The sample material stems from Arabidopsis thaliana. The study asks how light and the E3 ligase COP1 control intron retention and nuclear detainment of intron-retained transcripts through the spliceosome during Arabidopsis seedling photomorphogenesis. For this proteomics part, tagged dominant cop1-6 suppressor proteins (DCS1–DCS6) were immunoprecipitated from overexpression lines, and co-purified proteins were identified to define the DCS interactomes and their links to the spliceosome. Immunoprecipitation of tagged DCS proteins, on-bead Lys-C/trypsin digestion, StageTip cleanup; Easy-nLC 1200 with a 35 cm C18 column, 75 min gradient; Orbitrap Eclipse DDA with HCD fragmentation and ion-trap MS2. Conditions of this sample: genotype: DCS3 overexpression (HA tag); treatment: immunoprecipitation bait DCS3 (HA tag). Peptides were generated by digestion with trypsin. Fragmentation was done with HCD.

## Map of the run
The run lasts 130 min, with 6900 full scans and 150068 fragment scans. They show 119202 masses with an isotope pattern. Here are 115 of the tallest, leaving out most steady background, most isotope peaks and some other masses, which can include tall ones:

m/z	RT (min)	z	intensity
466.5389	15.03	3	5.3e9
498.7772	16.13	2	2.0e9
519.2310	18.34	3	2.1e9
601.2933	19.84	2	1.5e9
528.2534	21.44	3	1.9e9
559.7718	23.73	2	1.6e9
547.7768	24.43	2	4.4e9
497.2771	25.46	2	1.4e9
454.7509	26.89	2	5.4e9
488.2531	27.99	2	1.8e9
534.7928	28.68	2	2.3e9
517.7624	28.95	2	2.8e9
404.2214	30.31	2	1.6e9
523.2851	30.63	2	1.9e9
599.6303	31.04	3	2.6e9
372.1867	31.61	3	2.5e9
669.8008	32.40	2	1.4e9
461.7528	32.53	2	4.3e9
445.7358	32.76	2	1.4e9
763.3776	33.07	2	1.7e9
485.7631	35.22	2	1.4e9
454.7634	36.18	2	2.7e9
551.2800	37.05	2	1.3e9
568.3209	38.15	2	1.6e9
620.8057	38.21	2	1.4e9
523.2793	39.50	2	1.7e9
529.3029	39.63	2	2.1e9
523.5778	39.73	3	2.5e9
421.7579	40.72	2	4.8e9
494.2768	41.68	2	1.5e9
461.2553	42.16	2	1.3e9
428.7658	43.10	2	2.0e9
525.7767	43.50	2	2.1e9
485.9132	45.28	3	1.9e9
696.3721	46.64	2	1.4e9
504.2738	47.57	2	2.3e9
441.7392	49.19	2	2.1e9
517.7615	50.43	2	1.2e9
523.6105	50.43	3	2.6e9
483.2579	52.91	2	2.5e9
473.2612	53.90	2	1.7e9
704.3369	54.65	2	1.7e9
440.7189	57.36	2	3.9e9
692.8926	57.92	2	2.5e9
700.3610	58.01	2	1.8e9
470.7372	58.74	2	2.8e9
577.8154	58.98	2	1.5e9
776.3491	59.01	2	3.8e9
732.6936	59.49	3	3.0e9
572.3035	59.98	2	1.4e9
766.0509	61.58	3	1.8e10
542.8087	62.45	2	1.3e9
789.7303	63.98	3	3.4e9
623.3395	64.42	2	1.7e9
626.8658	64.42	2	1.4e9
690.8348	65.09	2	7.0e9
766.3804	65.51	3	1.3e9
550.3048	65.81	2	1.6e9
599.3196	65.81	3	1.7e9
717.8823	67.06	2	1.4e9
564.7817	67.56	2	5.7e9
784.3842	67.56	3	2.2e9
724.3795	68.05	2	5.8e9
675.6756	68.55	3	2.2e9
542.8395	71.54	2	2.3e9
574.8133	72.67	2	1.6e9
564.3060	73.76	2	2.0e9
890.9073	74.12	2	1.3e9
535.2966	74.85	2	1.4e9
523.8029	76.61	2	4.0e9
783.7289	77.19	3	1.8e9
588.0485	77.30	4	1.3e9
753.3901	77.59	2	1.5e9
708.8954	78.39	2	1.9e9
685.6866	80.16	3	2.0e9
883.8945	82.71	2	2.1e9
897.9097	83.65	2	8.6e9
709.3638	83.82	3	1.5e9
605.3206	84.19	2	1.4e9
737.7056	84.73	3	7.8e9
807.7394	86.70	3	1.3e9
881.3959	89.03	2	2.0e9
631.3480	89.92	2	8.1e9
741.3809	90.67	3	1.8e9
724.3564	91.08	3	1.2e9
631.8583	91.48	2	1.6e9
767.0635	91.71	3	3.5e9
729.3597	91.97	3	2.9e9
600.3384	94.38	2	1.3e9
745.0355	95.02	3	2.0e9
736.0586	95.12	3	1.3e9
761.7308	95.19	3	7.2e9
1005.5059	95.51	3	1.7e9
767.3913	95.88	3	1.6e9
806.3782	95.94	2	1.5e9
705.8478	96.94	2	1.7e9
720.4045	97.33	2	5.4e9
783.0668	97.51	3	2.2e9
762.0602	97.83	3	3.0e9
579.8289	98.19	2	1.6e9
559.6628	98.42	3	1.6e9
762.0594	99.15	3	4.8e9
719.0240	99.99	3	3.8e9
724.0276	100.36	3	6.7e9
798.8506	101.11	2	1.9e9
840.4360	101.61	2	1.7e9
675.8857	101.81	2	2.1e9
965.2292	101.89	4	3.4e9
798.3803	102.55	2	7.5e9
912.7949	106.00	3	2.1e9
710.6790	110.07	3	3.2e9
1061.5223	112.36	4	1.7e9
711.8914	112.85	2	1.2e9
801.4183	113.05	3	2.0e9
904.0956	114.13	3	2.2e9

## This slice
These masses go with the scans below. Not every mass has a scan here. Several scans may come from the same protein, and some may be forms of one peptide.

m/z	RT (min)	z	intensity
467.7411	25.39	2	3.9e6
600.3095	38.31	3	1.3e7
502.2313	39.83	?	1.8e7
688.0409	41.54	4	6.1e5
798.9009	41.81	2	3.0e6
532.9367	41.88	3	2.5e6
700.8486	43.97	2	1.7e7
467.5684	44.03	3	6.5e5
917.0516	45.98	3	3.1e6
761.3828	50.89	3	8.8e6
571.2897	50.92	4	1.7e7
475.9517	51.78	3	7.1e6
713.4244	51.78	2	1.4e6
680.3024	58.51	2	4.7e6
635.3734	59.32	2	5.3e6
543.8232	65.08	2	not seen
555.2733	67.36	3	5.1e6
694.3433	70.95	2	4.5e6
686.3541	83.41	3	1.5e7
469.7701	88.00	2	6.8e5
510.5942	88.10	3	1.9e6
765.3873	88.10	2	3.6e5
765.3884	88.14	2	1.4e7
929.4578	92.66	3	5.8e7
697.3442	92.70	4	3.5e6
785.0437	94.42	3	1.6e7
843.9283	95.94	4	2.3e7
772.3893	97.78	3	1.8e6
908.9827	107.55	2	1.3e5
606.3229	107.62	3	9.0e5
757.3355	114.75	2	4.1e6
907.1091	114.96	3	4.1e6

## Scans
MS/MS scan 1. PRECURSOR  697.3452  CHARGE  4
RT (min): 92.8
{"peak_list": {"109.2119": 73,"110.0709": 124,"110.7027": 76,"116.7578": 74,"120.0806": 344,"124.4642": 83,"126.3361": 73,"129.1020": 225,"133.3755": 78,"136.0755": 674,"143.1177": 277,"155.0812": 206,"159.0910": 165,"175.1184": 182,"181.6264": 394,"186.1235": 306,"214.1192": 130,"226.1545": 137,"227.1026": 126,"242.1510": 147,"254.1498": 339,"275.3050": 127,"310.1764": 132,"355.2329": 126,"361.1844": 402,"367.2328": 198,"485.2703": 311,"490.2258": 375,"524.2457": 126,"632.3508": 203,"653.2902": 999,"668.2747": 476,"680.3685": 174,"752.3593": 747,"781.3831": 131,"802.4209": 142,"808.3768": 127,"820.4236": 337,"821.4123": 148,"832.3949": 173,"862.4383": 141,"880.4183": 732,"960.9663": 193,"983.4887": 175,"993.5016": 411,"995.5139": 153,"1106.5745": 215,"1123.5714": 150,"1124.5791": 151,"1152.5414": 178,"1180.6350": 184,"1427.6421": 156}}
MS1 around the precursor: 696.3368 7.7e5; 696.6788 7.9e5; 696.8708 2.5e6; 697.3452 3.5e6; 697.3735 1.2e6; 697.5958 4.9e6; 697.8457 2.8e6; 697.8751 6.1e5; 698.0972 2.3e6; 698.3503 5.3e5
Proposed sequence: KEQVFSTYSDNQPGVLIQVYEGER
Confidence: 99%
Source protein: Heat shock 70 kDa protein 1 (HSP70-1, P22953) (or a close relative)
Ions assigned: 653.2902 -> y5, 752.3593 -> y6, 880.4183 -> y7, 136.0755 -> Y immonium, 993.5016 -> y8, 361.1844 -> y3, 490.2258 -> y4, 120.0806 -> F immonium, 254.1498 -> internal-PGV, 820.4236 -> b7, 485.2703 -> b4, 1106.5745 -> y9, 155.0812 -> internal-PG, 632.3508 -> b5, 367.2328 -> internal-PGVL, 175.1184 -> y1, 983.4887 -> b8, 680.3685 -> y12^2, 832.3949 -> b15-NH3^2, 1427.6421 -> b12, 242.1510 -> internal-IQ, 802.4209 -> b7-H2O, 355.2329 -> internal-LIQ

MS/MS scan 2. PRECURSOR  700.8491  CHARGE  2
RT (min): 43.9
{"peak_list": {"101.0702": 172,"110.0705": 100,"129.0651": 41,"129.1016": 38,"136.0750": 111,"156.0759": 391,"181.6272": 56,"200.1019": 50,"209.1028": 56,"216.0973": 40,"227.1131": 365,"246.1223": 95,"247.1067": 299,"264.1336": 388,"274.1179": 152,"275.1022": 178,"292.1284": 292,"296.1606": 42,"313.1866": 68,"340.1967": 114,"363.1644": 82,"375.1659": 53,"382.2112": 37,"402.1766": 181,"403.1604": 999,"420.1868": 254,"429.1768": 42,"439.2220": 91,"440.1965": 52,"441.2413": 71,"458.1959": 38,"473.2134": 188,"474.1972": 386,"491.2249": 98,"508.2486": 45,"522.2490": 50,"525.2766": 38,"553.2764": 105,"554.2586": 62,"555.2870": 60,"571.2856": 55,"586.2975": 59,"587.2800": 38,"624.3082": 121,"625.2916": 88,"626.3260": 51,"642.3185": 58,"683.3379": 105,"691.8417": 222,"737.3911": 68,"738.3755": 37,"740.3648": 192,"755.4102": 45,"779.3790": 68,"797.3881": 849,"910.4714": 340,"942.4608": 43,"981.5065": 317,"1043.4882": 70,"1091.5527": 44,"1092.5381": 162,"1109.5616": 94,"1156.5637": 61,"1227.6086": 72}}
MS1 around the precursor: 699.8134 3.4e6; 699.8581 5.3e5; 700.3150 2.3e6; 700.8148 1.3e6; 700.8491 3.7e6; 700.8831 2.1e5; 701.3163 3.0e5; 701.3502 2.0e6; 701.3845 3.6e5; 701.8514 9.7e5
Proposed sequence: QYQALGGGANTIAH
Confidence: 99%
Source protein: Aquaporin PIP1-2 (PIP1-2, Q06611)
Ions assigned: 403.1604 -> b3-NH3, 797.3881 -> y9, 156.0759 -> y1, 264.1336 -> a2, 474.1972 -> b4-NH3, 227.1131 -> y2, 910.4714 -> y10, 981.5065 -> y11, 292.1284 -> b2, 420.1868 -> b3, 691.8417 -> precursor-H2O^2, 740.3648 -> y8, 473.2134 -> b4-H2O, 402.1766 -> b3-H2O, 275.1022 -> b2-NH3, 101.0702 -> a1, 1092.5381 -> y12-NH3, 274.1179 -> b2-H2O, 340.1967 -> y3, 136.0750 -> Y immonium, 683.3379 -> y7, 110.0705 -> H immonium, 491.2249 -> b4, 1109.5616 -> y12, 363.1644 -> internal-YQA, 1227.6086 -> b13-H2O, 441.2413 -> y4, 1043.4882 -> b11-H2O, 313.1866 -> internal-QAL, 779.3790 -> y9-H2O, 1156.5637 -> b12-H2O, 555.2870 -> y5, 586.2975 -> b5-H2O, 209.1028 -> y2-H2O, 626.3260 -> y6, 200.1019 -> internal-QA, 1091.5527 -> y12-H2O, 129.0651 -> internal-GA, 216.0973 -> internal-NT, 587.2800 -> b5-NH3

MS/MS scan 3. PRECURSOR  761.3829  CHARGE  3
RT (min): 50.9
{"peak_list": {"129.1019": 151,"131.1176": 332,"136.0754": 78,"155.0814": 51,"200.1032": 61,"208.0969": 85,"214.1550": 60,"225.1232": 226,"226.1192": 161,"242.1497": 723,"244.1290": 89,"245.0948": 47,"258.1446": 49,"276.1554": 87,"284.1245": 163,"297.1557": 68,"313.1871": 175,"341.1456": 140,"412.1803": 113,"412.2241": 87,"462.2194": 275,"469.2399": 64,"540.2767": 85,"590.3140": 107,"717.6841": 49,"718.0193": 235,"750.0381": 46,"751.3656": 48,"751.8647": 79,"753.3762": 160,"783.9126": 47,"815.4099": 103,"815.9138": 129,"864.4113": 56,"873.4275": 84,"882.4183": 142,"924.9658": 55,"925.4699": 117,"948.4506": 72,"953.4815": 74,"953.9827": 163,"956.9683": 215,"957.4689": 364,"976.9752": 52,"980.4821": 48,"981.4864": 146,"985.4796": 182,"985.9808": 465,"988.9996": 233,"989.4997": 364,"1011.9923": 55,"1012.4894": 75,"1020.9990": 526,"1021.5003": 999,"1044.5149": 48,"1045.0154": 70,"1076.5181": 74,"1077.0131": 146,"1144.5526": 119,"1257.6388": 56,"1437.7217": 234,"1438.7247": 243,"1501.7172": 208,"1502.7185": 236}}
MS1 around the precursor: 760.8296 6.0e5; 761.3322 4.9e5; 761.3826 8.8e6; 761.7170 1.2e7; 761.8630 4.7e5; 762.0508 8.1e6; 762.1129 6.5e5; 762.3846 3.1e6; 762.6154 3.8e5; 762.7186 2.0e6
Proposed sequence: IQAGPADKPM(+15.99)IYVEYKGEEK
Confidence: 99%
Source protein: Heat shock 70 kDa protein 1 (HSP70-1, P22953)
Ions assigned: 1021.5003 -> y18^2+i, 242.1497 -> b2, 1020.9990 -> y18^2, 989.4997 -> y18-CH4SO^2+i, 957.4689 -> y16^2+i, 462.2194 -> y4, 1438.7247 -> y12-CH4SO+i, 1502.7185 -> y12+i, 1437.7217 -> y12-CH4SO, 988.9996 -> y18-CH4SO^2, 225.1232 -> b2-NH3, 956.9683 -> y16^2, 1501.7172 -> y12, 985.4796 -> y17^2, 313.1871 -> b3, 284.1245 -> internal-PAD, 953.9827 -> y17-CH4SO^2+i, 226.1192 -> internal-AGP, 753.3762 -> y6, 129.1019 -> y1-H2O, 1077.0131 -> y19-NH3^2+i, 981.4864 -> y8, 882.4183 -> y7, 341.1456 -> internal-GPAD, 815.9138 -> y13^2+i, 1144.5526 -> y9, 925.4699 -> y16-CH4SO^2+i, 590.3140 -> y5, 815.4099 -> y13^2, 276.1554 -> y2, 751.8647 -> y12^2+i, 136.0754 -> Y immonium, 1012.4894 -> y18-NH3^2, 953.4815 -> y17-CH4SO^2, 1076.5181 -> y19-NH3^2, 948.4506 -> y16-NH3^2, 297.1557 -> internal-AGPA, 214.1550 -> a2, 1257.6388 -> y10, 864.4113 -> y7-H2O, 1011.9923 -> y18-H2O^2, 924.9658 -> y16-CH4SO^2, 976.9752 -> y17-NH3^2, 258.1446 -> y2-H2O, 751.3656 -> y12^2

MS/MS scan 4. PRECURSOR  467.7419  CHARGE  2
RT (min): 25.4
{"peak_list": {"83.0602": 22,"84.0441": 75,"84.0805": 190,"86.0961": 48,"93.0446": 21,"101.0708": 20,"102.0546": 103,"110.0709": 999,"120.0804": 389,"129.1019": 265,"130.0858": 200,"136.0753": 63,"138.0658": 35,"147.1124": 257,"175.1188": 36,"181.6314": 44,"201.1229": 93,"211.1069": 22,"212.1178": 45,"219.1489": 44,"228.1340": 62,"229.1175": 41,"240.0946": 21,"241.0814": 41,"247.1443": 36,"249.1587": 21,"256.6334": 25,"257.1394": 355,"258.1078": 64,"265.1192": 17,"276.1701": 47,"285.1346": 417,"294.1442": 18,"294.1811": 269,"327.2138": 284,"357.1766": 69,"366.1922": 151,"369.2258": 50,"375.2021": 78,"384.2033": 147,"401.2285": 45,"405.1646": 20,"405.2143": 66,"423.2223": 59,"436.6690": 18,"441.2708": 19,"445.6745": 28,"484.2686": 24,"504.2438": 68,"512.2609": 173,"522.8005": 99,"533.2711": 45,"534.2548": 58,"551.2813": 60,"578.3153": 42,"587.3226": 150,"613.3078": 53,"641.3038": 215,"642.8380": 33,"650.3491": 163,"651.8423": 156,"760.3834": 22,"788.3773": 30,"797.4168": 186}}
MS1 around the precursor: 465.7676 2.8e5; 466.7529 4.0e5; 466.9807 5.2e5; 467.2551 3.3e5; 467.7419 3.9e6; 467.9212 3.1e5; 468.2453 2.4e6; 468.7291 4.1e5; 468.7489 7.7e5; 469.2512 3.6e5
Proposed sequence: HFVQEFK
Confidence: 99%
Source protein: Heat shock 70 kDa protein 1 (HSP70-1, P22953) (or a close relative)
Ions assigned: 110.0709 -> H immonium, 285.1346 -> b2, 120.0804 -> F immonium, 257.1394 -> a2, 294.1811 -> y2, 129.1019 -> y1-H2O, 147.1124 -> y1, 641.3038 -> b5, 130.0858 -> y1-NH3, 84.0805 -> K-NH3 immonium, 797.4168 -> y6, 512.2609 -> b4, 650.3491 -> y5, 366.1922 -> b3-H2O, 384.2033 -> b3, 102.0546 -> E immonium, 375.2021 -> internal-FVQ, 84.0441 -> E-H2O immonium, 357.1766 -> internal-VQE, 504.2438 -> internal-FVQE, 405.2143 -> y3-H2O, 258.1078 -> internal-QE, 228.1340 -> internal-VQ, 551.2813 -> y4, 423.2223 -> y3, 534.2548 -> y4-NH3, 613.3078 -> a5, 276.1701 -> y2-H2O, 533.2711 -> y4-H2O, 219.1489 -> internal-FV-CO, 247.1443 -> internal-FV, 788.3773 -> b6, 256.6334 -> b4^2, 484.2686 -> a4, 101.0708 -> Q immonium

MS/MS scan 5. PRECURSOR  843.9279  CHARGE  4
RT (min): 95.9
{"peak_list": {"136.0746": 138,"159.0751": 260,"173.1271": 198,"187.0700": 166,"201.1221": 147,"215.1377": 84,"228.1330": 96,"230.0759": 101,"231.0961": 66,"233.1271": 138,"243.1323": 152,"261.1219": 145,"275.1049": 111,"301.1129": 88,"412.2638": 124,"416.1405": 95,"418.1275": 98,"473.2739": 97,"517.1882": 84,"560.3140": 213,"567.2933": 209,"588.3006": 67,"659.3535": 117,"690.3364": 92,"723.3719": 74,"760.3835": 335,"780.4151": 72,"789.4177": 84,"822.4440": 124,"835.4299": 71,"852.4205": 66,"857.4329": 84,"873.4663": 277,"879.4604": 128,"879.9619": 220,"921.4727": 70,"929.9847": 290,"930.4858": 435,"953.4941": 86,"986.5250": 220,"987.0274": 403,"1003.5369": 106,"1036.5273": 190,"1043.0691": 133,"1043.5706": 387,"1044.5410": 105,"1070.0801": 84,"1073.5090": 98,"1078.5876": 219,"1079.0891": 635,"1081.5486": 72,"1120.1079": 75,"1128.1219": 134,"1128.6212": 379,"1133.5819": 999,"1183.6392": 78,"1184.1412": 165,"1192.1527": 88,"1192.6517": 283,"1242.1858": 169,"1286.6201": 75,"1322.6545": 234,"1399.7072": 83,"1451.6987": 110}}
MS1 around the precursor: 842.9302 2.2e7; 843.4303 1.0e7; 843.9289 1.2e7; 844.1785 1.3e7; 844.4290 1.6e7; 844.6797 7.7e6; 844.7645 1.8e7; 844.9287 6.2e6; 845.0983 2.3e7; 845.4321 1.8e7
Proposed sequence: no reliable match

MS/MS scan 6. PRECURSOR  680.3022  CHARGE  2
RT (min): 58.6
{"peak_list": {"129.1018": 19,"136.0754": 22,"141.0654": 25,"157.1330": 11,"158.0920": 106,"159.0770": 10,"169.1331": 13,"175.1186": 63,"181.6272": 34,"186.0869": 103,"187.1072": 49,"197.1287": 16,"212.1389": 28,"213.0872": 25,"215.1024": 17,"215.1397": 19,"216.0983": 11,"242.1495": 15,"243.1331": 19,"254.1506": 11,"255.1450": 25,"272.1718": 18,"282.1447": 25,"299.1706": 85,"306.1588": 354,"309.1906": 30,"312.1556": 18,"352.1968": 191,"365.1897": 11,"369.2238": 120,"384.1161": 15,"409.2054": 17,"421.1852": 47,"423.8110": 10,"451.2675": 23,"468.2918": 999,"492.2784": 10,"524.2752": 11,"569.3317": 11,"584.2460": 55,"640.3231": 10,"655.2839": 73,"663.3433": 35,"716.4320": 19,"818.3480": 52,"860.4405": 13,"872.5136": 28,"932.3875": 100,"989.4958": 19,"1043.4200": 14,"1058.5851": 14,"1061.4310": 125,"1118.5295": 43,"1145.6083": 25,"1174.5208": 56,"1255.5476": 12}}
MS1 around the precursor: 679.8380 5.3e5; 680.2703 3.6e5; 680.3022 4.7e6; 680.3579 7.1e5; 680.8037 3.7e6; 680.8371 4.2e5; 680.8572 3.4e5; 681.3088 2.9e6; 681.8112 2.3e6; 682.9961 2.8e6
Proposed sequence: NALENYAYN(+0.98)MR
Confidence: 99%
Source protein: Heat shock 70 kDa protein 1 (HSP70-1, P22953) (or a close relative)
Ions assigned: 306.1588 -> y2, 1061.4310 -> y8, 158.0920 -> a2, 186.0869 -> b2, 932.3875 -> y7, 299.1706 -> b3, 655.2839 -> y5, 175.1186 -> y1, 1174.5208 -> y9, 584.2460 -> y4, 818.3480 -> y6, 421.1852 -> y3, 282.1447 -> b3-NH3, 136.0754 -> Y immonium, 1043.4200 -> y8-H2O

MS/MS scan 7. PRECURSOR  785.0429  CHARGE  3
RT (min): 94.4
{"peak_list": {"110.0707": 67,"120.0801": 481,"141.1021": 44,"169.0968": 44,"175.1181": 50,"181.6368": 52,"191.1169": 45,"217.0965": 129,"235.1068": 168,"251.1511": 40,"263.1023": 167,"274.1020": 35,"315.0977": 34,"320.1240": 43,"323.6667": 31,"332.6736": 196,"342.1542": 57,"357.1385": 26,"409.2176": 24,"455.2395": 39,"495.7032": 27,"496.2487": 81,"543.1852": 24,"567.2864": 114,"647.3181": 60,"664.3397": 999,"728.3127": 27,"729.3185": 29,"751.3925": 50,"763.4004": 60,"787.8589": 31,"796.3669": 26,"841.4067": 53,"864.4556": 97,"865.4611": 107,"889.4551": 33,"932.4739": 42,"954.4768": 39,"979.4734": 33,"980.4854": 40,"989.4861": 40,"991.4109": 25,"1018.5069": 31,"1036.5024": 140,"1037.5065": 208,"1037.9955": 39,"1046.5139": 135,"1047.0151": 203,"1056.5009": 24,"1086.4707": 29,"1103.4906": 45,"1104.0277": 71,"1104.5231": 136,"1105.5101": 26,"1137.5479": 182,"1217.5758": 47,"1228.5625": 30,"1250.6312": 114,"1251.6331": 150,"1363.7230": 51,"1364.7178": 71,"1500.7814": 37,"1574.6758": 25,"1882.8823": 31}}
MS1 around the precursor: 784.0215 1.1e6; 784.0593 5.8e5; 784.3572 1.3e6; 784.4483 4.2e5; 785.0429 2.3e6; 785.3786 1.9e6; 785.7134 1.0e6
Proposed sequence: FDGGNSAGFHLLTGDTVPASFSR
Confidence: 99%
Source protein: Ribose-phosphate pyrophosphokinase 5, chloroplastic (PRS5, O64888)
Ions assigned: 664.3397 -> y6, 120.0801 -> F immonium, 332.6736 -> y6^2, 1137.5479 -> y11, 235.1068 -> a2, 263.1023 -> b2, 1251.6331 -> y12+i, 1036.5024 -> y10, 567.2864 -> y5, 1250.6312 -> y12, 865.4611 -> y8+i, 864.4556 -> y8, 496.2487 -> y4, 1364.7178 -> y13+i, 110.0707 -> H immonium, 647.3181 -> y6-NH3, 763.4004 -> y7, 342.1542 -> internal-GFH, 1363.7230 -> y13, 175.1181 -> y1, 1103.4906 -> b11, 141.1021 -> internal-PA-CO, 169.0968 -> internal-PA, 320.1240 -> b3, 980.4854 -> y19-NH3^2, 251.1511 -> internal-HL, 455.2395 -> internal-GFHL, 1500.7814 -> y14, 274.1020 -> internal-TGD, 979.4734 -> y9, 323.6667 -> y6-H2O^2, 1086.4707 -> b11-NH3, 495.7032 -> b10^2, 409.2176 -> y3

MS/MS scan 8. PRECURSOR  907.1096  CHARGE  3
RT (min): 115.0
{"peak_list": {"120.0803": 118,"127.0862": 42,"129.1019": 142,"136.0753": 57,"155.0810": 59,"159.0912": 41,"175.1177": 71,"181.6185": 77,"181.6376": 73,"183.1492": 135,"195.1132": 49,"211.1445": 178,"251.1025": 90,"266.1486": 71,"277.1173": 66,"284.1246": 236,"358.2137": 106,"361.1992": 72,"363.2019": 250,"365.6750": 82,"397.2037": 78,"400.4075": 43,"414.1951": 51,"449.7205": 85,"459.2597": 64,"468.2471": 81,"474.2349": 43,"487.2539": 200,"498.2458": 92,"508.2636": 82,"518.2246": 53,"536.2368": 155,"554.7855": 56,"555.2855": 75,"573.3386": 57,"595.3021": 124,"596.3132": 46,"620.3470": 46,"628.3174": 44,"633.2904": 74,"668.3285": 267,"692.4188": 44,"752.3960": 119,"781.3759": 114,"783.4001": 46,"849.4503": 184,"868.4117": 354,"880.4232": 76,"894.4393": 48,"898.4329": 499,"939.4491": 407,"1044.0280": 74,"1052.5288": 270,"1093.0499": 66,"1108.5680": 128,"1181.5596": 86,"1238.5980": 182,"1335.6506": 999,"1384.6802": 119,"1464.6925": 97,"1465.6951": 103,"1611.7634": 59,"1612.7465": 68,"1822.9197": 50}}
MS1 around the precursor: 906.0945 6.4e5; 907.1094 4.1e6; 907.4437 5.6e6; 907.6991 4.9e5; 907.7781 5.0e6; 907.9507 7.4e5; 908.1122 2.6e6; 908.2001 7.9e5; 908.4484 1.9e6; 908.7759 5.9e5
Proposed sequence: DYKEPPPAPLFEPGELASWSFWR
Confidence: 99%
Source protein: Aquaporin PIP1-2 (PIP1-2, Q06611)
Ions assigned: 1335.6506 -> y11, 898.4329 -> b8, 939.4491 -> y7, 868.4117 -> y6, 1052.5288 -> y8, 668.3285 -> y11^2, 363.2019 -> internal-PPPA, 284.1246 -> internal-EPG, 487.2539 -> internal-PLFE, 1238.5980 -> y10, 211.1445 -> internal-PL, 536.2368 -> b4, 183.1492 -> internal-PL-CO, 1108.5680 -> b10, 595.3021 -> y4, 1384.6802 -> b12, 120.0803 -> F immonium, 781.3759 -> y5, 358.2137 -> internal-PLF, 1465.6951 -> y12+i, 1464.6925 -> y12, 498.2458 -> b9^2, 251.1025 -> a2, 449.7205 -> b8^2, 365.6750 -> b6^2, 508.2636 -> y3, 468.2471 -> internal-PGELA, 880.4232 -> b8-H2O, 555.2855 -> b10^2+i, 1044.0280 -> y18^2, 633.2904 -> b5, 361.1992 -> y2, 266.1486 -> internal-PPA, 175.1177 -> y1, 277.1173 -> internal-FE, 155.0810 -> internal-PG, 1611.7634 -> y13, 136.0753 -> Y immonium, 573.3386 -> internal-PPPAPL, 554.7855 -> b10^2, 518.2246 -> b4-H2O, 195.1132 -> internal-PP, 628.3174 -> b11^2, 127.0862 -> internal-PG-CO, 159.0912 -> W immonium

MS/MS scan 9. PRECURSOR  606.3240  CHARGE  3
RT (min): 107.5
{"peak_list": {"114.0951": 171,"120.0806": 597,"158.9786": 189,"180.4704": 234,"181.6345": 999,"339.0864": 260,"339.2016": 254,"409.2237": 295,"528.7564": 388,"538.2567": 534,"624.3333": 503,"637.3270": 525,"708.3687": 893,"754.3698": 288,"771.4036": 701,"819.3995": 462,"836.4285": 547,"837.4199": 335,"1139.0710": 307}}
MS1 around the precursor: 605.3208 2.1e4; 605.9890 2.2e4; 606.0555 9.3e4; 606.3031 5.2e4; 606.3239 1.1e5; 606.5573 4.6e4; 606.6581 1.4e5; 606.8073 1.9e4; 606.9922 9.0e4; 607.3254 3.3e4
Proposed sequence: VPAENLFPLQAVEFSR
Confidence: 90%
Source protein: MAP3K epsilon protein kinase 1 (M3KE1, Q9LJD8)
Ions assigned: 708.3687 -> y6, 771.4036 -> b7, 120.0806 -> F immonium, 836.4285 -> y7, 538.2567 -> y4, 637.3270 -> y5, 624.3333 -> b6, 819.3995 -> y7-NH3, 409.2237 -> y3, 754.3698 -> b7-NH3, 339.2016 -> internal-PLQ

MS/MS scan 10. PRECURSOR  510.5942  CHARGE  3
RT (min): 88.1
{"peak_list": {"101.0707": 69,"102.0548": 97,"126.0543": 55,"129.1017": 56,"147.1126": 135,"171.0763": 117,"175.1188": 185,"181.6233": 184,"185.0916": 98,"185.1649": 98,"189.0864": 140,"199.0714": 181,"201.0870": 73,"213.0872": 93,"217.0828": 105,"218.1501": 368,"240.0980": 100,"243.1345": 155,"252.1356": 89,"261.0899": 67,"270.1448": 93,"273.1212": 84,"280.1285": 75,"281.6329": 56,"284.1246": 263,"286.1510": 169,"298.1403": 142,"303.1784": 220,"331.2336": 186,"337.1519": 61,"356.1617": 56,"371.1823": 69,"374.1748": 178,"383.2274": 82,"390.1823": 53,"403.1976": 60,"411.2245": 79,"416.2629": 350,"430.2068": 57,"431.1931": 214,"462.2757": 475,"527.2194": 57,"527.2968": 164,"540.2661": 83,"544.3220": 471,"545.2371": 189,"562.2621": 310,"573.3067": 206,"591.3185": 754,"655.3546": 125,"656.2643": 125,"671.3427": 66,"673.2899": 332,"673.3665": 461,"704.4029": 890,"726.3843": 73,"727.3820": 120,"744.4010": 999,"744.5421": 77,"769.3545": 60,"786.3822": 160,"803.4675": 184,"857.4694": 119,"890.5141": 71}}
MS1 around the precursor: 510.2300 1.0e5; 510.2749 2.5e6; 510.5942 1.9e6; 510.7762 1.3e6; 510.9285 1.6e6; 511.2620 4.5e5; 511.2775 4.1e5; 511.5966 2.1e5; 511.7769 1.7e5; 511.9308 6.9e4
Proposed sequence: DPAFNQLAEQLQR
Confidence: 99%
Source protein: Ankyrin repeat domain-containing protein 2A (AKR2A, Q9SAR5)
Ions assigned: 744.4010 -> y6, 544.3220 -> y4, 673.3665 -> y5, 416.2629 -> y3, 673.2899 -> b6, 284.1246 -> b3, 303.1784 -> y2, 431.1931 -> b4, 545.2371 -> b5, 175.1188 -> y1, 286.1510 -> y2-NH3, 527.2968 -> y4-NH3, 786.3822 -> b7, 655.3546 -> y5-H2O, 656.2643 -> b6-NH3, 727.3820 -> y6-NH3, 185.0916 -> a2, 102.0548 -> E immonium, 213.0872 -> b2, 201.0870 -> internal-AE, 726.3843 -> y6-H2O, 101.0707 -> Q immonium, 403.1976 -> a4, 769.3545 -> b7-NH3, 430.2068 -> internal-PAFN, 527.2194 -> b5-H2O
Apparently also in the isolation window: ESVLEMLAK, charge 2, m/z 510.27; its peaks: 147.1126 -> y1, 217.0828 -> b2, 218.1501 -> y2, 331.2336 -> y3, 462.2757 -> y4, 591.3185 -> y5, 704.4029 -> y6, 803.4675 -> y7

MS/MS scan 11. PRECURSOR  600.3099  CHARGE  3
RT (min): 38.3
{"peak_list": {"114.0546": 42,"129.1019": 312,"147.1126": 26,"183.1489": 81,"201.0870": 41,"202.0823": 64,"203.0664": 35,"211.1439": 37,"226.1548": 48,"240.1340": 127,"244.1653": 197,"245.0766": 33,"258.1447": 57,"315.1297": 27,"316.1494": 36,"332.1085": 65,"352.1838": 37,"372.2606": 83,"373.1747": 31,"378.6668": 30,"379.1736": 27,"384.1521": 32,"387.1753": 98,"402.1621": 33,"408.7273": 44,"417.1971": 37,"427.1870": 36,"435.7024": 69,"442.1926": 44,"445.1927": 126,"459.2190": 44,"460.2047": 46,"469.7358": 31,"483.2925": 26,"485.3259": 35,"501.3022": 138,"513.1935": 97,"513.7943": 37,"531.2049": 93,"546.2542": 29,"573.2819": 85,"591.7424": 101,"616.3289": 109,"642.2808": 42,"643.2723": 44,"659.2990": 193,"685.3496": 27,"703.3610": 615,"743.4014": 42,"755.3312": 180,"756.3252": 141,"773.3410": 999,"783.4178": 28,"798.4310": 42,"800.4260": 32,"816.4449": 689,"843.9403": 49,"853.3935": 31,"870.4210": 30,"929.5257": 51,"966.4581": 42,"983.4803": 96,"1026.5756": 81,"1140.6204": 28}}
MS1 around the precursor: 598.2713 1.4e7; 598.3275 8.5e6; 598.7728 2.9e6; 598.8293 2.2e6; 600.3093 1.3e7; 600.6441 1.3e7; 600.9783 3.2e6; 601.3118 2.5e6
Proposed sequence: (+42.01)-ASNSEKNPLLSDEKPK
Confidence: 99%
Source protein: Ankyrin repeat domain-containing protein 2A (AKR2A, Q9SAR5)
Ions assigned: 773.3410 -> b7, 816.4449 -> y7, 703.3610 -> y6, 129.1019 -> y1-H2O, 244.1653 -> y2, 659.2990 -> b6, 755.3312 -> b7-H2O, 501.3022 -> y4, 240.1340 -> internal-EK-H2O, 445.1927 -> internal-LSDE, 616.3289 -> y5, 387.1753 -> b7^2, 513.1935 -> b5-H2O, 983.4803 -> b9, 531.2049 -> b5, 372.2606 -> y3, 183.1489 -> internal-PL-CO, 1026.5756 -> y9, 435.7024 -> b8^2, 332.1085 -> internal-SDE, 202.0823 -> internal-SN, 258.1447 -> internal-EK, 929.5257 -> y8, 226.1548 -> y2-H2O, 460.2047 -> internal-SDEK, 459.2190 -> internal-NSEK, 408.7273 -> y7^2, 114.0546 -> b1, 966.4581 -> b9-NH3, 798.4310 -> y7-H2O, 201.0870 -> b2, 513.7943 -> y9^2, 352.1838 -> y6^2, 211.1439 -> internal-PL, 427.1870 -> b8-NH3^2, 316.1494 -> internal-LSD, 203.0664 -> internal-SD, 245.0766 -> internal-DE, 402.1621 -> b4, 384.1521 -> b4-H2O, 1140.6204 -> y10, 315.1297 -> b3, 685.3496 -> y6-H2O, 147.1126 -> y1, 483.2925 -> y4-H2O

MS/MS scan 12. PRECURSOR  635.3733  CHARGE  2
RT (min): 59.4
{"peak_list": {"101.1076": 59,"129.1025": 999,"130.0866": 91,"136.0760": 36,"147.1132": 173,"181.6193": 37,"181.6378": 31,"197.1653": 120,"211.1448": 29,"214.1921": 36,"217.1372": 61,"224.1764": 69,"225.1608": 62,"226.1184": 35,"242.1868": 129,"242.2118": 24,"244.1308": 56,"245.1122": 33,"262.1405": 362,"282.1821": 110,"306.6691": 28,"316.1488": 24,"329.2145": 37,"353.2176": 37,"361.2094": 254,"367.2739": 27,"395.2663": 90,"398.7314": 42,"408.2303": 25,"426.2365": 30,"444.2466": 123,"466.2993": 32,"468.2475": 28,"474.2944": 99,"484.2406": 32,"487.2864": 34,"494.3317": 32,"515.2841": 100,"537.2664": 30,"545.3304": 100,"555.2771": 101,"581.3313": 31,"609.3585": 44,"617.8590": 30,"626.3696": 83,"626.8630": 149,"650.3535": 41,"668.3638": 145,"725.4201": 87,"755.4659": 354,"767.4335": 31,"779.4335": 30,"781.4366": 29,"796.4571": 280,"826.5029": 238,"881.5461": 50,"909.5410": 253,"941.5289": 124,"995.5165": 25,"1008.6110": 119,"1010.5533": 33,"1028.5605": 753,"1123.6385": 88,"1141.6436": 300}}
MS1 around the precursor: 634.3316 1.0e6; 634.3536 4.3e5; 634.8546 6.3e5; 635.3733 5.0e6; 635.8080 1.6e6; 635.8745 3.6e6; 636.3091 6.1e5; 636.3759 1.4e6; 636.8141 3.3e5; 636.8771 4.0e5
Proposed sequence: KLSDAPLAIVDK
Confidence: 99%
Source protein: Ribose-phosphate pyrophosphokinase 5, chloroplastic (PRS5, O64888) (or a close relative)
Ions assigned: 129.1025 -> y1-H2O, 1028.5605 -> y10, 262.1405 -> y2, 755.4659 -> y7, 1141.6436 -> y11, 796.4571 -> b8, 361.2094 -> y3, 909.5410 -> b9, 826.5029 -> y8, 147.1132 -> y1, 626.8630 -> precursor-NH3^2, 242.1868 -> b2, 941.5289 -> y9, 444.2466 -> b4, 1008.6110 -> b10, 282.1821 -> internal-APL, 545.3304 -> y5, 515.2841 -> b5, 474.2944 -> y4, 130.0866 -> y1-NH3, 395.2663 -> internal-PLAI, 1123.6385 -> b11, 725.4201 -> b7, 626.3696 -> precursor-H2O^2, 224.1764 -> b2-H2O, 225.1608 -> b2-NH3, 101.1076 -> a1, 244.1308 -> y2-H2O, 881.5461 -> a9, 609.3585 -> internal-PLAIVD, 398.7314 -> b8^2, 353.2176 -> internal-APLA, 329.2145 -> b3, 214.1921 -> a2, 487.2864 -> a5, 1010.5533 -> y10-H2O, 245.1122 -> y2-NH3, 494.3317 -> internal-PLAIV, 779.4335 -> b8-NH3, 426.2365 -> b4-H2O, 211.1448 -> internal-PL, 306.6691 -> b6^2, 316.1488 -> internal-LSD

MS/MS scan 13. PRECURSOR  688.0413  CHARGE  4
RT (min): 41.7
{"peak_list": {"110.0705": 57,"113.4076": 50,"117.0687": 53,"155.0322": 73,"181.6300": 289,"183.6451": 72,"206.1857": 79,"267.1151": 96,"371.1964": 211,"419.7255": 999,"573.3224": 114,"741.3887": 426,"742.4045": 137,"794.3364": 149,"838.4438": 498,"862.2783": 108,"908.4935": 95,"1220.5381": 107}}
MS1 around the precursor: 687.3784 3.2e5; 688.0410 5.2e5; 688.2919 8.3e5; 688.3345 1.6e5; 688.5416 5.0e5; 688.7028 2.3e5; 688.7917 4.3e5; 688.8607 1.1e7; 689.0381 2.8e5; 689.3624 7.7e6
Proposed sequence: M(+15.99)YQGAGGEAGGPGASGMDDDAPPASGGAGPK
Confidence: 35%
Competing matches: MYQGAGGEAGGPGASGM(+15.99)DDDAPPASGGAGPK (prob. 20%)
Localization is not certain.
Source protein: Heat shock 70 kDa protein 1 (HSP70-1, P22953), if the peptide is right
Ions assigned for the first candidate: 419.7255 -> y10^2, 838.4438 -> y10, 741.3887 -> y9, 371.1964 -> y9^2

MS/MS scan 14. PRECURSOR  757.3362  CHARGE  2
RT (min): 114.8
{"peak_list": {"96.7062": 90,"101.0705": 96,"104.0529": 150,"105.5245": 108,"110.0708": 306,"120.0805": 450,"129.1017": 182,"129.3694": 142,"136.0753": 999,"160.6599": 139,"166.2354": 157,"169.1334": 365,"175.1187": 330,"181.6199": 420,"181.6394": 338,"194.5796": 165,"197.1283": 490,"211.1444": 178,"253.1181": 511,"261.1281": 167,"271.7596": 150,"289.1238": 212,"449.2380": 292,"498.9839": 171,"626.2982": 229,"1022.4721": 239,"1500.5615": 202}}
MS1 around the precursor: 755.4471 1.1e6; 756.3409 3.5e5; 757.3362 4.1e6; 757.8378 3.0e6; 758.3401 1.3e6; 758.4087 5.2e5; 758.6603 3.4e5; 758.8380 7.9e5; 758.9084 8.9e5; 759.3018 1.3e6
Proposed sequence: unknown

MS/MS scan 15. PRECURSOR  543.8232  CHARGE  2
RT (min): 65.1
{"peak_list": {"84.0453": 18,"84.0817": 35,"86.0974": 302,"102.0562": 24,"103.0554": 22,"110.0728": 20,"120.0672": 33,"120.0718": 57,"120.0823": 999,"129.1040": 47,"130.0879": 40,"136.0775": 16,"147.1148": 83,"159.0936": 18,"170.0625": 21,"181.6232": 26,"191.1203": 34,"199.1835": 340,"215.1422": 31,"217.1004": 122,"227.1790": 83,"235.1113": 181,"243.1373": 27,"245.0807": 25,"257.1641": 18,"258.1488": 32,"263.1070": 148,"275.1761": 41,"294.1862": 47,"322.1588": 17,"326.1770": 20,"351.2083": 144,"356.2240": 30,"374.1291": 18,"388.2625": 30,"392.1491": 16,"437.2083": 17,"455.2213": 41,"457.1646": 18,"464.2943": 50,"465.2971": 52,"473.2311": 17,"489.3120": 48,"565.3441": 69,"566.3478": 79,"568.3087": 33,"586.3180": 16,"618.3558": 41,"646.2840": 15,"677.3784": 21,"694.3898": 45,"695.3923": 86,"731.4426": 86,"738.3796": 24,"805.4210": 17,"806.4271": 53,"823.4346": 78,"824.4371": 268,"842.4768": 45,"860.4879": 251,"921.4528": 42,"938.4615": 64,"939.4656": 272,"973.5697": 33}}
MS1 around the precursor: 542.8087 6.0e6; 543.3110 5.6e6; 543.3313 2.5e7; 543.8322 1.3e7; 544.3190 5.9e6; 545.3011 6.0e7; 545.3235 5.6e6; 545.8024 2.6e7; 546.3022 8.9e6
Proposed sequence: LIELETLQK
Confidence: 99%
Source protein: Dimethylallyl, adenosine tRNA methylthiotransferase (At1g62780, Q8VY70)
Ions assigned: 199.1835 -> a2, 86.0974 -> L/I immonium, 860.4879 -> y7, 731.4426 -> y6, 147.1148 -> y1, 227.1790 -> b2, 489.3120 -> y4, 129.1040 -> y1-H2O, 842.4768 -> y7-H2O, 618.3558 -> y5, 275.1761 -> y2, 130.0879 -> y1-NH3, 84.0817 -> K-NH3 immonium, 973.5697 -> y8, 258.1488 -> y2-NH3, 388.2625 -> y3, 356.2240 -> b3, 102.0562 -> E immonium, 257.1641 -> y2-H2O, 84.0453 -> E-H2O immonium, 473.2311 -> internal-ELET
Apparently also in the isolation window: FDEETLGFK, charge 2, m/z 543.26; its peaks: 263.1070 -> b2, 294.1862 -> y2, 351.2083 -> y3, 392.1491 -> b3, 464.2943 -> y4, 565.3441 -> y5, 694.3898 -> y6, 823.4346 -> y7, 938.4615 -> y8

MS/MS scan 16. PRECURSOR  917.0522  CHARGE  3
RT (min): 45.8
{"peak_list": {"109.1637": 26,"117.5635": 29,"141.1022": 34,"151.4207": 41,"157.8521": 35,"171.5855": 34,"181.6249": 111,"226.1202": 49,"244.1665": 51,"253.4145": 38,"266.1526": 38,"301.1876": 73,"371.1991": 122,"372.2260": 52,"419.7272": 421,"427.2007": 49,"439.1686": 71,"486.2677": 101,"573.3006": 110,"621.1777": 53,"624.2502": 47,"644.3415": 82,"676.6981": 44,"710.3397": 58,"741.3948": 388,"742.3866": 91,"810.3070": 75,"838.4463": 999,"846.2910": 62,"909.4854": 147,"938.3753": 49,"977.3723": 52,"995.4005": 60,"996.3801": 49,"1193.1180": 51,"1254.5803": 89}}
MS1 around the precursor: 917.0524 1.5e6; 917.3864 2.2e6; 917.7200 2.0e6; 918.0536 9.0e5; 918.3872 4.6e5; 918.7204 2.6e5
Proposed sequence: M(+15.99)YQGAGGEAGGPGASGMDDDAPPASGGAGPK
Confidence: 99%
Source protein: Heat shock 70 kDa protein 1 (HSP70-1, P22953)
Ions assigned: 838.4463 -> y10, 419.7272 -> y10^2, 741.3948 -> y9, 909.4854 -> y11, 371.1991 -> y9^2, 573.3006 -> y7, 486.2677 -> y6, 1254.5803 -> y14, 644.3415 -> y8, 810.3070 -> b8, 301.1876 -> y3, 439.1686 -> b3, 995.4005 -> b11, 372.2260 -> y4, 977.3723 -> b11-H2O, 244.1665 -> y2, 226.1202 -> internal-PGA, 938.3753 -> b10, 624.2502 -> b6, 266.1526 -> internal-APP

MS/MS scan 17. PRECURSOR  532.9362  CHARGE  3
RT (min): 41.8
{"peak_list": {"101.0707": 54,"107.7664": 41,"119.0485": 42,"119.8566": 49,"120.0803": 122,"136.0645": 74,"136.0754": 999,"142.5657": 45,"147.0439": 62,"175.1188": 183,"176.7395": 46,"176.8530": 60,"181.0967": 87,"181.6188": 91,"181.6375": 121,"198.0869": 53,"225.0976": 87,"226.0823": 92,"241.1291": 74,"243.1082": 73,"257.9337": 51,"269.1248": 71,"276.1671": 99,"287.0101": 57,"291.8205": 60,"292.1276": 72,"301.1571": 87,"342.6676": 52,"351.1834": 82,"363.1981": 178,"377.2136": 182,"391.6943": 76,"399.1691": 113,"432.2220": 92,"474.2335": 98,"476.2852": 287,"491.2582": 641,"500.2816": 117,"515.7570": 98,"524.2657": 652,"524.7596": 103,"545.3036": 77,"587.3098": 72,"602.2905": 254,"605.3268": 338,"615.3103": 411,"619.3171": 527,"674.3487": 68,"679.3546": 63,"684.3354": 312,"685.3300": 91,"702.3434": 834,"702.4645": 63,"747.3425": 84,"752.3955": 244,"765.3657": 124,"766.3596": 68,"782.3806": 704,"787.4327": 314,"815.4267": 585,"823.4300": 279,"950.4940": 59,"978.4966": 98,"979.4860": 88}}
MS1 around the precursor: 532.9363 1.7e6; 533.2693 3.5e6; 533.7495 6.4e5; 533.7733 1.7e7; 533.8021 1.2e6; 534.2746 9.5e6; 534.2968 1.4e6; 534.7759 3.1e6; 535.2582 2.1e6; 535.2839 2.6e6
Proposed sequence: TRLEDSIYQNTTR
Confidence: 99%
Source protein: Ribose-phosphate pyrophosphokinase 5, chloroplastic (PRS5, O64888)
Ions assigned: 136.0754 -> Y immonium, 702.3434 -> b6, 782.3806 -> y6, 491.2582 -> y4, 815.4267 -> b7, 619.3171 -> y5, 615.3103 -> b5, 787.4327 -> a7, 684.3354 -> b6-H2O, 602.2905 -> y5-NH3, 175.1188 -> y1, 377.2136 -> y3, 500.2816 -> b4, 276.1671 -> y2, 978.4966 -> b8, 474.2335 -> y4-NH3, 301.1571 -> y5-H2O^2, 391.6943 -> y6^2, 241.1291 -> b2-NH3, 243.1082 -> internal-QN, 292.1276 -> internal-YQ, 674.3487 -> a6, 950.4940 -> a8, 101.0707 -> Q immonium, 342.6676 -> b6-H2O^2

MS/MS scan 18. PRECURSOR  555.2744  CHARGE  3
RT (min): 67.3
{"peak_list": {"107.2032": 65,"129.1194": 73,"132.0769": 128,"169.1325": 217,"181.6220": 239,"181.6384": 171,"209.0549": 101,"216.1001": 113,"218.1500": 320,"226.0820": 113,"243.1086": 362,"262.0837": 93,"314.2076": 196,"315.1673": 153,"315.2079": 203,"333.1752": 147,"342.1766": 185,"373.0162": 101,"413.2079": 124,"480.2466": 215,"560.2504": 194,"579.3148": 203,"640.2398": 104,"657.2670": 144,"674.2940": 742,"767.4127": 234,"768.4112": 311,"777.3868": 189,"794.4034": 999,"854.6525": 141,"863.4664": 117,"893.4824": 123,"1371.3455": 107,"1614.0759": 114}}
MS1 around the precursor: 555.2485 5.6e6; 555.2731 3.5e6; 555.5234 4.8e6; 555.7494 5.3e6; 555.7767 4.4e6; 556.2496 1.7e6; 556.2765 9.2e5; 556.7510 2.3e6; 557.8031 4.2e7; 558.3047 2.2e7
Proposed sequence: NQVAM(+15.99)NPVNTVFDAK
Confidence: 99%
Source protein: Heat shock 70 kDa protein 1 (HSP70-1, P22953) (or a close relative)
Ions assigned: 794.4034 -> y7, 674.2940 -> b6, 243.1086 -> b2, 218.1500 -> y2, 480.2466 -> y4, 579.3148 -> y5, 560.2504 -> b5, 777.3868 -> y7-NH3, 342.1766 -> b3, 315.1673 -> y3-H2O, 333.1752 -> y3, 657.2670 -> b6-NH3, 893.4824 -> y8, 216.1001 -> internal-NT, 226.0820 -> b2-NH3, 262.0837 -> internal-M(+15.99)N

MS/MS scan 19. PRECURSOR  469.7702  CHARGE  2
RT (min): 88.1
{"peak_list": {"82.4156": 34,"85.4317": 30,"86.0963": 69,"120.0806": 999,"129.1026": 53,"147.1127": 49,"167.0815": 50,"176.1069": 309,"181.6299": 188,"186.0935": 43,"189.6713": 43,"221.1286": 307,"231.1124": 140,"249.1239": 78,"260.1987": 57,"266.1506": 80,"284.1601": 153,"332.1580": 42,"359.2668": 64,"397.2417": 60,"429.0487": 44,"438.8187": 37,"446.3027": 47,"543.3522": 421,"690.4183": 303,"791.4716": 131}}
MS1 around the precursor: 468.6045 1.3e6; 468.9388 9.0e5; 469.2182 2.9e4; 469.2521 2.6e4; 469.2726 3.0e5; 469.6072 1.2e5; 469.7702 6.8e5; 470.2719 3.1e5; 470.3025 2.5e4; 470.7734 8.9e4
Proposed sequence: FTFPSVLK
Confidence: 99%
Source protein: Pentatricopeptide repeat-containing protein At5g48910 (PCMP-H38, Q9FI80)
Ions assigned: 120.0806 -> F immonium, 543.3522 -> y5, 221.1286 -> a2, 690.4183 -> y6, 284.1601 -> internal-PSV, 231.1124 -> b2-H2O, 791.4716 -> y7, 266.1506 -> internal-PSV-H2O, 249.1239 -> b2, 86.0963 -> L/I immonium, 359.2668 -> y3, 260.1987 -> y2, 129.1026 -> y1-H2O, 147.1127 -> y1, 446.3027 -> y4

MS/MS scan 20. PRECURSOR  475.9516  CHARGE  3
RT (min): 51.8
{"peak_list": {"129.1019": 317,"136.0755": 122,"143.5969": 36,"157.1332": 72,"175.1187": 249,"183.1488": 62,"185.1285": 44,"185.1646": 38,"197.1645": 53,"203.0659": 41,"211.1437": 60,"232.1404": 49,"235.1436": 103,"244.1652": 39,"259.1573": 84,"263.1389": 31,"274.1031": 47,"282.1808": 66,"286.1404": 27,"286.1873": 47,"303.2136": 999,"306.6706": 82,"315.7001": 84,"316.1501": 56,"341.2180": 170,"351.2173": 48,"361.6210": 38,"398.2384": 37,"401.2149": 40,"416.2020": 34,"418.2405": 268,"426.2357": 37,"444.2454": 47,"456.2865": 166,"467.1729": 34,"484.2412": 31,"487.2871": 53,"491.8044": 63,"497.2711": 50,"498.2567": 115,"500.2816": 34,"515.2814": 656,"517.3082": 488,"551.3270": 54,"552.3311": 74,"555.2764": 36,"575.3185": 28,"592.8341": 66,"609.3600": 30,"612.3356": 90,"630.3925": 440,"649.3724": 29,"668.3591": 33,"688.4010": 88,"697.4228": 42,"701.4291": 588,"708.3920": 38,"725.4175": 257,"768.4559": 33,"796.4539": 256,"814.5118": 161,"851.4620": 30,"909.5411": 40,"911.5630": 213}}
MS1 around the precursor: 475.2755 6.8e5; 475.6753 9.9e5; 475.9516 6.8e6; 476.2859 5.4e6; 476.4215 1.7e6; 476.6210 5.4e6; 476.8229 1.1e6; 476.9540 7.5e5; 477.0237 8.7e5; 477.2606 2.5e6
Compared with scan 12, this peptide measures about 156.10 Da heavier. Recurring here: that scan's b4, b5, b6^2, b7, b8 and b9. Shifted by that mass: scan 12's y1 to 303.2136 (y2 here), y2 to 418.2405 (y3 here), y3 to 517.3082 (y4 here), y4 to 630.3925 (y5 here), y5 to 701.4291 (y6 here).
Proposed sequence: KLSDAPLAIVDKR
Confidence: 99%
Source protein: Ribose-phosphate pyrophosphokinase 5, chloroplastic (PRS5, O64888) (or a close relative)
Ions assigned: 303.2136 -> y2, 515.2814 -> b5, 701.4291 -> y6, 517.3082 -> y4, 630.3925 -> y5, 418.2405 -> y3, 725.4175 -> b7, 796.4539 -> b8, 175.1187 -> y1, 911.5630 -> y8, 456.2865 -> y8^2, 814.5118 -> y7, 498.2567 -> b5-NH3, 612.3356 -> b6, 259.1573 -> y4^2, 315.7001 -> y5^2, 306.6706 -> b6^2, 157.1332 -> internal-LA-CO, 282.1808 -> internal-APL, 592.8341 -> y11^2, 491.8044 -> y9^2, 183.1488 -> internal-PL-CO, 211.1437 -> internal-PL, 316.1501 -> internal-LSD, 487.2871 -> a5, 497.2711 -> b5-H2O, 351.2173 -> y6^2, 286.1873 -> y2-NH3, 274.1031 -> internal-SDA, 444.2454 -> b4, 185.1285 -> internal-LA, 697.4228 -> a7, 203.0659 -> internal-SD, 401.2149 -> y3-NH3, 909.5411 -> b9, 708.3920 -> b7-NH3, 426.2357 -> b4-H2O, 143.5969 -> y2-NH3^2, 500.2816 -> y4-NH3, 768.4559 -> a8, 609.3600 -> internal-PLAIVD, 649.3724 -> y12^2

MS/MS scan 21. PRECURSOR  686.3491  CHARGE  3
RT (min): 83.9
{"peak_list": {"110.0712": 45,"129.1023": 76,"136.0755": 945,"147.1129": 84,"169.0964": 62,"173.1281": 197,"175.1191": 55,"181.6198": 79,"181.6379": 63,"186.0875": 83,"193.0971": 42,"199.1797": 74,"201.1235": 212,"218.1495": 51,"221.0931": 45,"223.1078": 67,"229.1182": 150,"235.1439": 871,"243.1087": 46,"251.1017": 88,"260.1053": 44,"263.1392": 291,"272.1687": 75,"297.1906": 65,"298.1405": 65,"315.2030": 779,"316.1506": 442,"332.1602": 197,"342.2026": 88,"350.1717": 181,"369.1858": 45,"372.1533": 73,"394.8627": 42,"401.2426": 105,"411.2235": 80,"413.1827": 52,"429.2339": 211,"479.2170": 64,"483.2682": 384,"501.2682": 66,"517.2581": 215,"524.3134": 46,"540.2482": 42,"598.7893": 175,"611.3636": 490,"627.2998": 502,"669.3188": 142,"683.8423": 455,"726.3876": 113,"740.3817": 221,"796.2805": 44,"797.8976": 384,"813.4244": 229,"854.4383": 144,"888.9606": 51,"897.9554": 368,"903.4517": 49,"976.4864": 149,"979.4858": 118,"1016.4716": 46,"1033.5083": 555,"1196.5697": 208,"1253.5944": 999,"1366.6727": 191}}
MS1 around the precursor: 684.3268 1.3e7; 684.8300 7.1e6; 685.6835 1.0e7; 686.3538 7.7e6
Proposed sequence: VYSIDLIGYGYSDKPNPR
Confidence: 99%
Source protein: hypothetical protein (AT9943_LOCUS19608, A0A7G2F8W7)
Ions assigned: 1253.5944 -> y11, 136.0755 -> Y immonium, 235.1439 -> a2, 1033.5083 -> y9, 627.2998 -> y11^2, 611.3636 -> y5, 683.8423 -> y12^2, 316.1506 -> internal-SID, 483.2682 -> y4, 797.8976 -> y14^2, 897.9554 -> y16^2, 263.1392 -> b2, 813.4244 -> y7, 740.3817 -> y13^2, 517.2581 -> y9^2, 201.1235 -> internal-SI, 429.2339 -> internal-SIDL, 1196.5697 -> y10, 332.1602 -> b3-H2O, 173.1281 -> internal-SI-CO, 1366.6727 -> y12, 350.1717 -> b3, 598.7893 -> y10^2, 229.1182 -> internal-ID, 976.4864 -> y8, 854.4383 -> y15^2, 979.4858 -> y17^2, 726.3876 -> y6, 342.2026 -> internal-IDL, 251.1017 -> internal-YS, 272.1687 -> y2, 223.1078 -> internal-YS-CO, 298.1405 -> internal-SID-H2O, 479.2170 -> internal-YSID, 175.1191 -> y1, 1016.4716 -> y9-NH3, 221.0931 -> internal-GY, 369.1858 -> y3-NH3, 193.0971 -> internal-GY-CO

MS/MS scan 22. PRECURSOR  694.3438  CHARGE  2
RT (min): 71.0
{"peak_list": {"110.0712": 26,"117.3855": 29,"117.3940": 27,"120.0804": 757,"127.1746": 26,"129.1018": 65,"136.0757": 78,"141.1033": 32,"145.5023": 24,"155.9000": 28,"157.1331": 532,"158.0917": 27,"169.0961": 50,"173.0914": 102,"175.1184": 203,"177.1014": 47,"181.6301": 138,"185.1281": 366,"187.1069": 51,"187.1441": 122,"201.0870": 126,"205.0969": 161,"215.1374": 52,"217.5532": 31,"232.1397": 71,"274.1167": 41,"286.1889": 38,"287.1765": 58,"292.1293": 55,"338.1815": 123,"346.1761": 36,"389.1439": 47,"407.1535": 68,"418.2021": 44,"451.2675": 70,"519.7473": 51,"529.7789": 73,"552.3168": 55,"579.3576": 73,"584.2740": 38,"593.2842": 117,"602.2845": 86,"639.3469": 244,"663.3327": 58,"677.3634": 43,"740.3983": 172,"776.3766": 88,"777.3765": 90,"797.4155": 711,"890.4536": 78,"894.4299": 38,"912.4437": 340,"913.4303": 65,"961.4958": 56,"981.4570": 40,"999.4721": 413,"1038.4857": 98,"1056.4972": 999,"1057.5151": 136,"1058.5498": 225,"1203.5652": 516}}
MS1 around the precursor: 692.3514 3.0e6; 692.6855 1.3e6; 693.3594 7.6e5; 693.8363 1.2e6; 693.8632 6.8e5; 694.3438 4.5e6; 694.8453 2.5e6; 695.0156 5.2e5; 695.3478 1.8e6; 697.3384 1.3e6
Proposed sequence: ALFGSDGTSTLYR
Confidence: 99%
Source protein: Putative rRNA methyltransferase (AT9943_LOCUS16665, A0A7G2F2G4)
Ions assigned: 1056.4972 -> y10, 120.0804 -> F immonium, 797.4155 -> y7, 157.1331 -> a2, 1203.5652 -> y11, 999.4721 -> y9, 185.1281 -> b2, 912.4437 -> y8, 639.3469 -> y5, 175.1184 -> y1, 740.3983 -> y6, 205.0969 -> internal-FG, 338.1815 -> y2, 187.1441 -> internal-TL-CO, 593.2842 -> y11-H2O^2, 1038.4857 -> y10-H2O, 602.2845 -> y11^2, 136.0757 -> Y immonium, 451.2675 -> y3, 407.1535 -> internal-FGSD, 552.3168 -> y4, 292.1293 -> internal-FGS, 215.1374 -> internal-TL, 519.7473 -> y10-H2O^2, 177.1014 -> internal-FG-CO, 274.1167 -> internal-FGS-H2O, 981.4570 -> y9-H2O, 894.4299 -> y8-H2O, 158.0917 -> y1-NH3

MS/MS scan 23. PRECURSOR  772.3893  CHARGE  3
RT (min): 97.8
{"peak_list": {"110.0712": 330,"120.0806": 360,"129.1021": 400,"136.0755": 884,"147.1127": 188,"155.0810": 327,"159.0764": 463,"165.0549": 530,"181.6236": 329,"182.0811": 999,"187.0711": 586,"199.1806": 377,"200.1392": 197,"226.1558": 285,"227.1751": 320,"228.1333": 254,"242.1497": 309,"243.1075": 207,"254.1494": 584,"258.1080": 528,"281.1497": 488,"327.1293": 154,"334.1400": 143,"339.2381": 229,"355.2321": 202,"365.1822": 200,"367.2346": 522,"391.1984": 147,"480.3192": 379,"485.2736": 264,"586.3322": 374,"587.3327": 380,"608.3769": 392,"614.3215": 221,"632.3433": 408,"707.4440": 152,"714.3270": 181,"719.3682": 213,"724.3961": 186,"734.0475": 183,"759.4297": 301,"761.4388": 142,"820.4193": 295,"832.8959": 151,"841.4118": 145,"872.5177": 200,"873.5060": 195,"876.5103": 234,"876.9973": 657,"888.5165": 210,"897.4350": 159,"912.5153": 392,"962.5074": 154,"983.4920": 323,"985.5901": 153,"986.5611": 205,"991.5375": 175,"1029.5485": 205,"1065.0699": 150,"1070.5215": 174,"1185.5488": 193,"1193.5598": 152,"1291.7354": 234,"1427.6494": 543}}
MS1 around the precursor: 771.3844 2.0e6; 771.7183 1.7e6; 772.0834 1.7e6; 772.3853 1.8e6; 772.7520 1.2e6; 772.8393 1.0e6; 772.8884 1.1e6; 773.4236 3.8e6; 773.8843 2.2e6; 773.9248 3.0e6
Compared with scan 1, this peptide measures about 471.21 Da lighter. Recurring here: scan 1's b4, b5, b7, b8 and b12. Moved by the same mass: scan 1's y5 to 182.0811 (y1 here), y6 to 281.1497 (y2 here).
Proposed sequence: KEQVFSTYSDNQPGVLIQVY
Confidence: 99%
Source protein: Heat shock 70 kDa protein 1 (HSP70-1, P22953) (or a close relative)
Ions assigned: 182.0811 -> y1, 136.0755 -> Y immonium, 254.1494 -> internal-PGV, 1427.6494 -> b12, 367.2346 -> internal-PGVL, 281.1497 -> y2, 632.3433 -> b5, 608.3769 -> internal-PGVLIQ, 480.3192 -> internal-PGVLI, 120.0806 -> F immonium, 983.4920 -> b8, 820.4193 -> b7, 485.2736 -> b4, 614.3215 -> b5-H2O, 719.3682 -> b6, 888.5165 -> y8, 355.2321 -> internal-LIQ, 1185.5488 -> b10, 714.3270 -> b12^2, 1070.5215 -> b9, 897.4350 -> b16^2, 391.1984 -> y3-H2O

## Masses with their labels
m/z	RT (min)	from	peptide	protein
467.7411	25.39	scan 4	HFVQEFK	HSP70-1 (or a close relative)
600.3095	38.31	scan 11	(+42.01)-ASNSEKNPLLSDEKPK	AKR2A
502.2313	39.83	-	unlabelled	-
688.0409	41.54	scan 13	M(+15.99)YQGAGGEAGGPGASGMDDDAPPASGGAGPK (only a guess)	HSP70-1, if the peptide is right
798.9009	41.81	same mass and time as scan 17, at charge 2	TRLEDSIYQNTTR	PRS5
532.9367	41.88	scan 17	TRLEDSIYQNTTR	PRS5
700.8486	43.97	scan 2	QYQALGGGANTIAH	PIP1-2
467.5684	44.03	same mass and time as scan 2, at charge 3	QYQALGGGANTIAH	PIP1-2
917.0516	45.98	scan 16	M(+15.99)YQGAGGEAGGPGASGMDDDAPPASGGAGPK	HSP70-1
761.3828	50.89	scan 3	IQAGPADKPM(+15.99)IYVEYKGEEK	HSP70-1
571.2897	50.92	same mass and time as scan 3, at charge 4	IQAGPADKPM(+15.99)IYVEYKGEEK	HSP70-1
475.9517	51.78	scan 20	KLSDAPLAIVDKR	PRS5 (or a close relative)
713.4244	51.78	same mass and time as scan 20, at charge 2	KLSDAPLAIVDKR	PRS5 (or a close relative)
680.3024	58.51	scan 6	NALENYAYN(+0.98)MR	HSP70-1 (or a close relative)
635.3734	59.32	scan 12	KLSDAPLAIVDK	PRS5 (or a close relative)
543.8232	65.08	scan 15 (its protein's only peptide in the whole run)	LIELETLQK	Dimethylallyl, adenosine tRNA methylthiotransferase (Q8VY70) (rests on one peptide)
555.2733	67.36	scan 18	NQVAM(+15.99)NPVNTVFDAK	HSP70-1 (or a close relative)
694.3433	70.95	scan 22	ALFGSDGTSTLYR	Putative rRNA methyltransferase (A0A7G2F2G4)
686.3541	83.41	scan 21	VYSIDLIGYGYSDKPNPR	hypothetical protein (A0A7G2F8W7)
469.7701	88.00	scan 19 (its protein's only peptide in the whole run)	FTFPSVLK	PCMP-H38 (rests on one peptide)
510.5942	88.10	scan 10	DPAFNQLAEQLQR	AKR2A
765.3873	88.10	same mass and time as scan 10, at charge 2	DPAFNQLAEQLQR	AKR2A
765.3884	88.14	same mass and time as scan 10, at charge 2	DPAFNQLAEQLQR	AKR2A
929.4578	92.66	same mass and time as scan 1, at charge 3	KEQVFSTYSDNQPGVLIQVYEGER	HSP70-1 (or a close relative)
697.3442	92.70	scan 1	KEQVFSTYSDNQPGVLIQVYEGER	HSP70-1 (or a close relative)
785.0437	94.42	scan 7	FDGGNSAGFHLLTGDTVPASFSR	PRS5
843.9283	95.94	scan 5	unlabelled	-
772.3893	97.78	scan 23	KEQVFSTYSDNQPGVLIQVY	HSP70-1 (or a close relative)
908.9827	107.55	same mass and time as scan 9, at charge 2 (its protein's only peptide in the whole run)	VPAENLFPLQAVEFSR	M3KE1 (rests on one peptide)
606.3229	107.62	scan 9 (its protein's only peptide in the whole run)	VPAENLFPLQAVEFSR	M3KE1 (rests on one peptide)
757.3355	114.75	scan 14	unlabelled	-
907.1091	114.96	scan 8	DYKEPPPAPLFEPGELASWSFWR	PIP1-2

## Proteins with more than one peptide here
- Scans 1, 3, 4, 6, 16, 18 and 23: 7 peptides of Heat shock 70 kDa protein 1 (HSP70-1, P22953). These scans cover residues 60-74, 97-116, 246-252, 430-453, 546-556 and 616-646 of its 651 residues. 5 of the peptides could also come from a close relative. Scan 13 may belong here too.
- Scans 2 and 8: 2 peptides of Aquaporin PIP1-2 (PIP1-2, Q06611). These scans cover residues 30-52 and 157-170 of its 286 residues.
- Scans 7, 12, 17 and 20: 4 peptides of Ribose-phosphate pyrophosphokinase 5, chloroplastic (PRS5, O64888). These scans cover residues 42-77 and 258-270 of its 394 residues. 2 of the peptides could also come from a close relative.
- Scans 10 and 11: 2 peptides of Ankyrin repeat domain-containing protein 2A (AKR2A, Q9SAR5). These scans cover residues 2-17 and 71-83 of its 342 residues.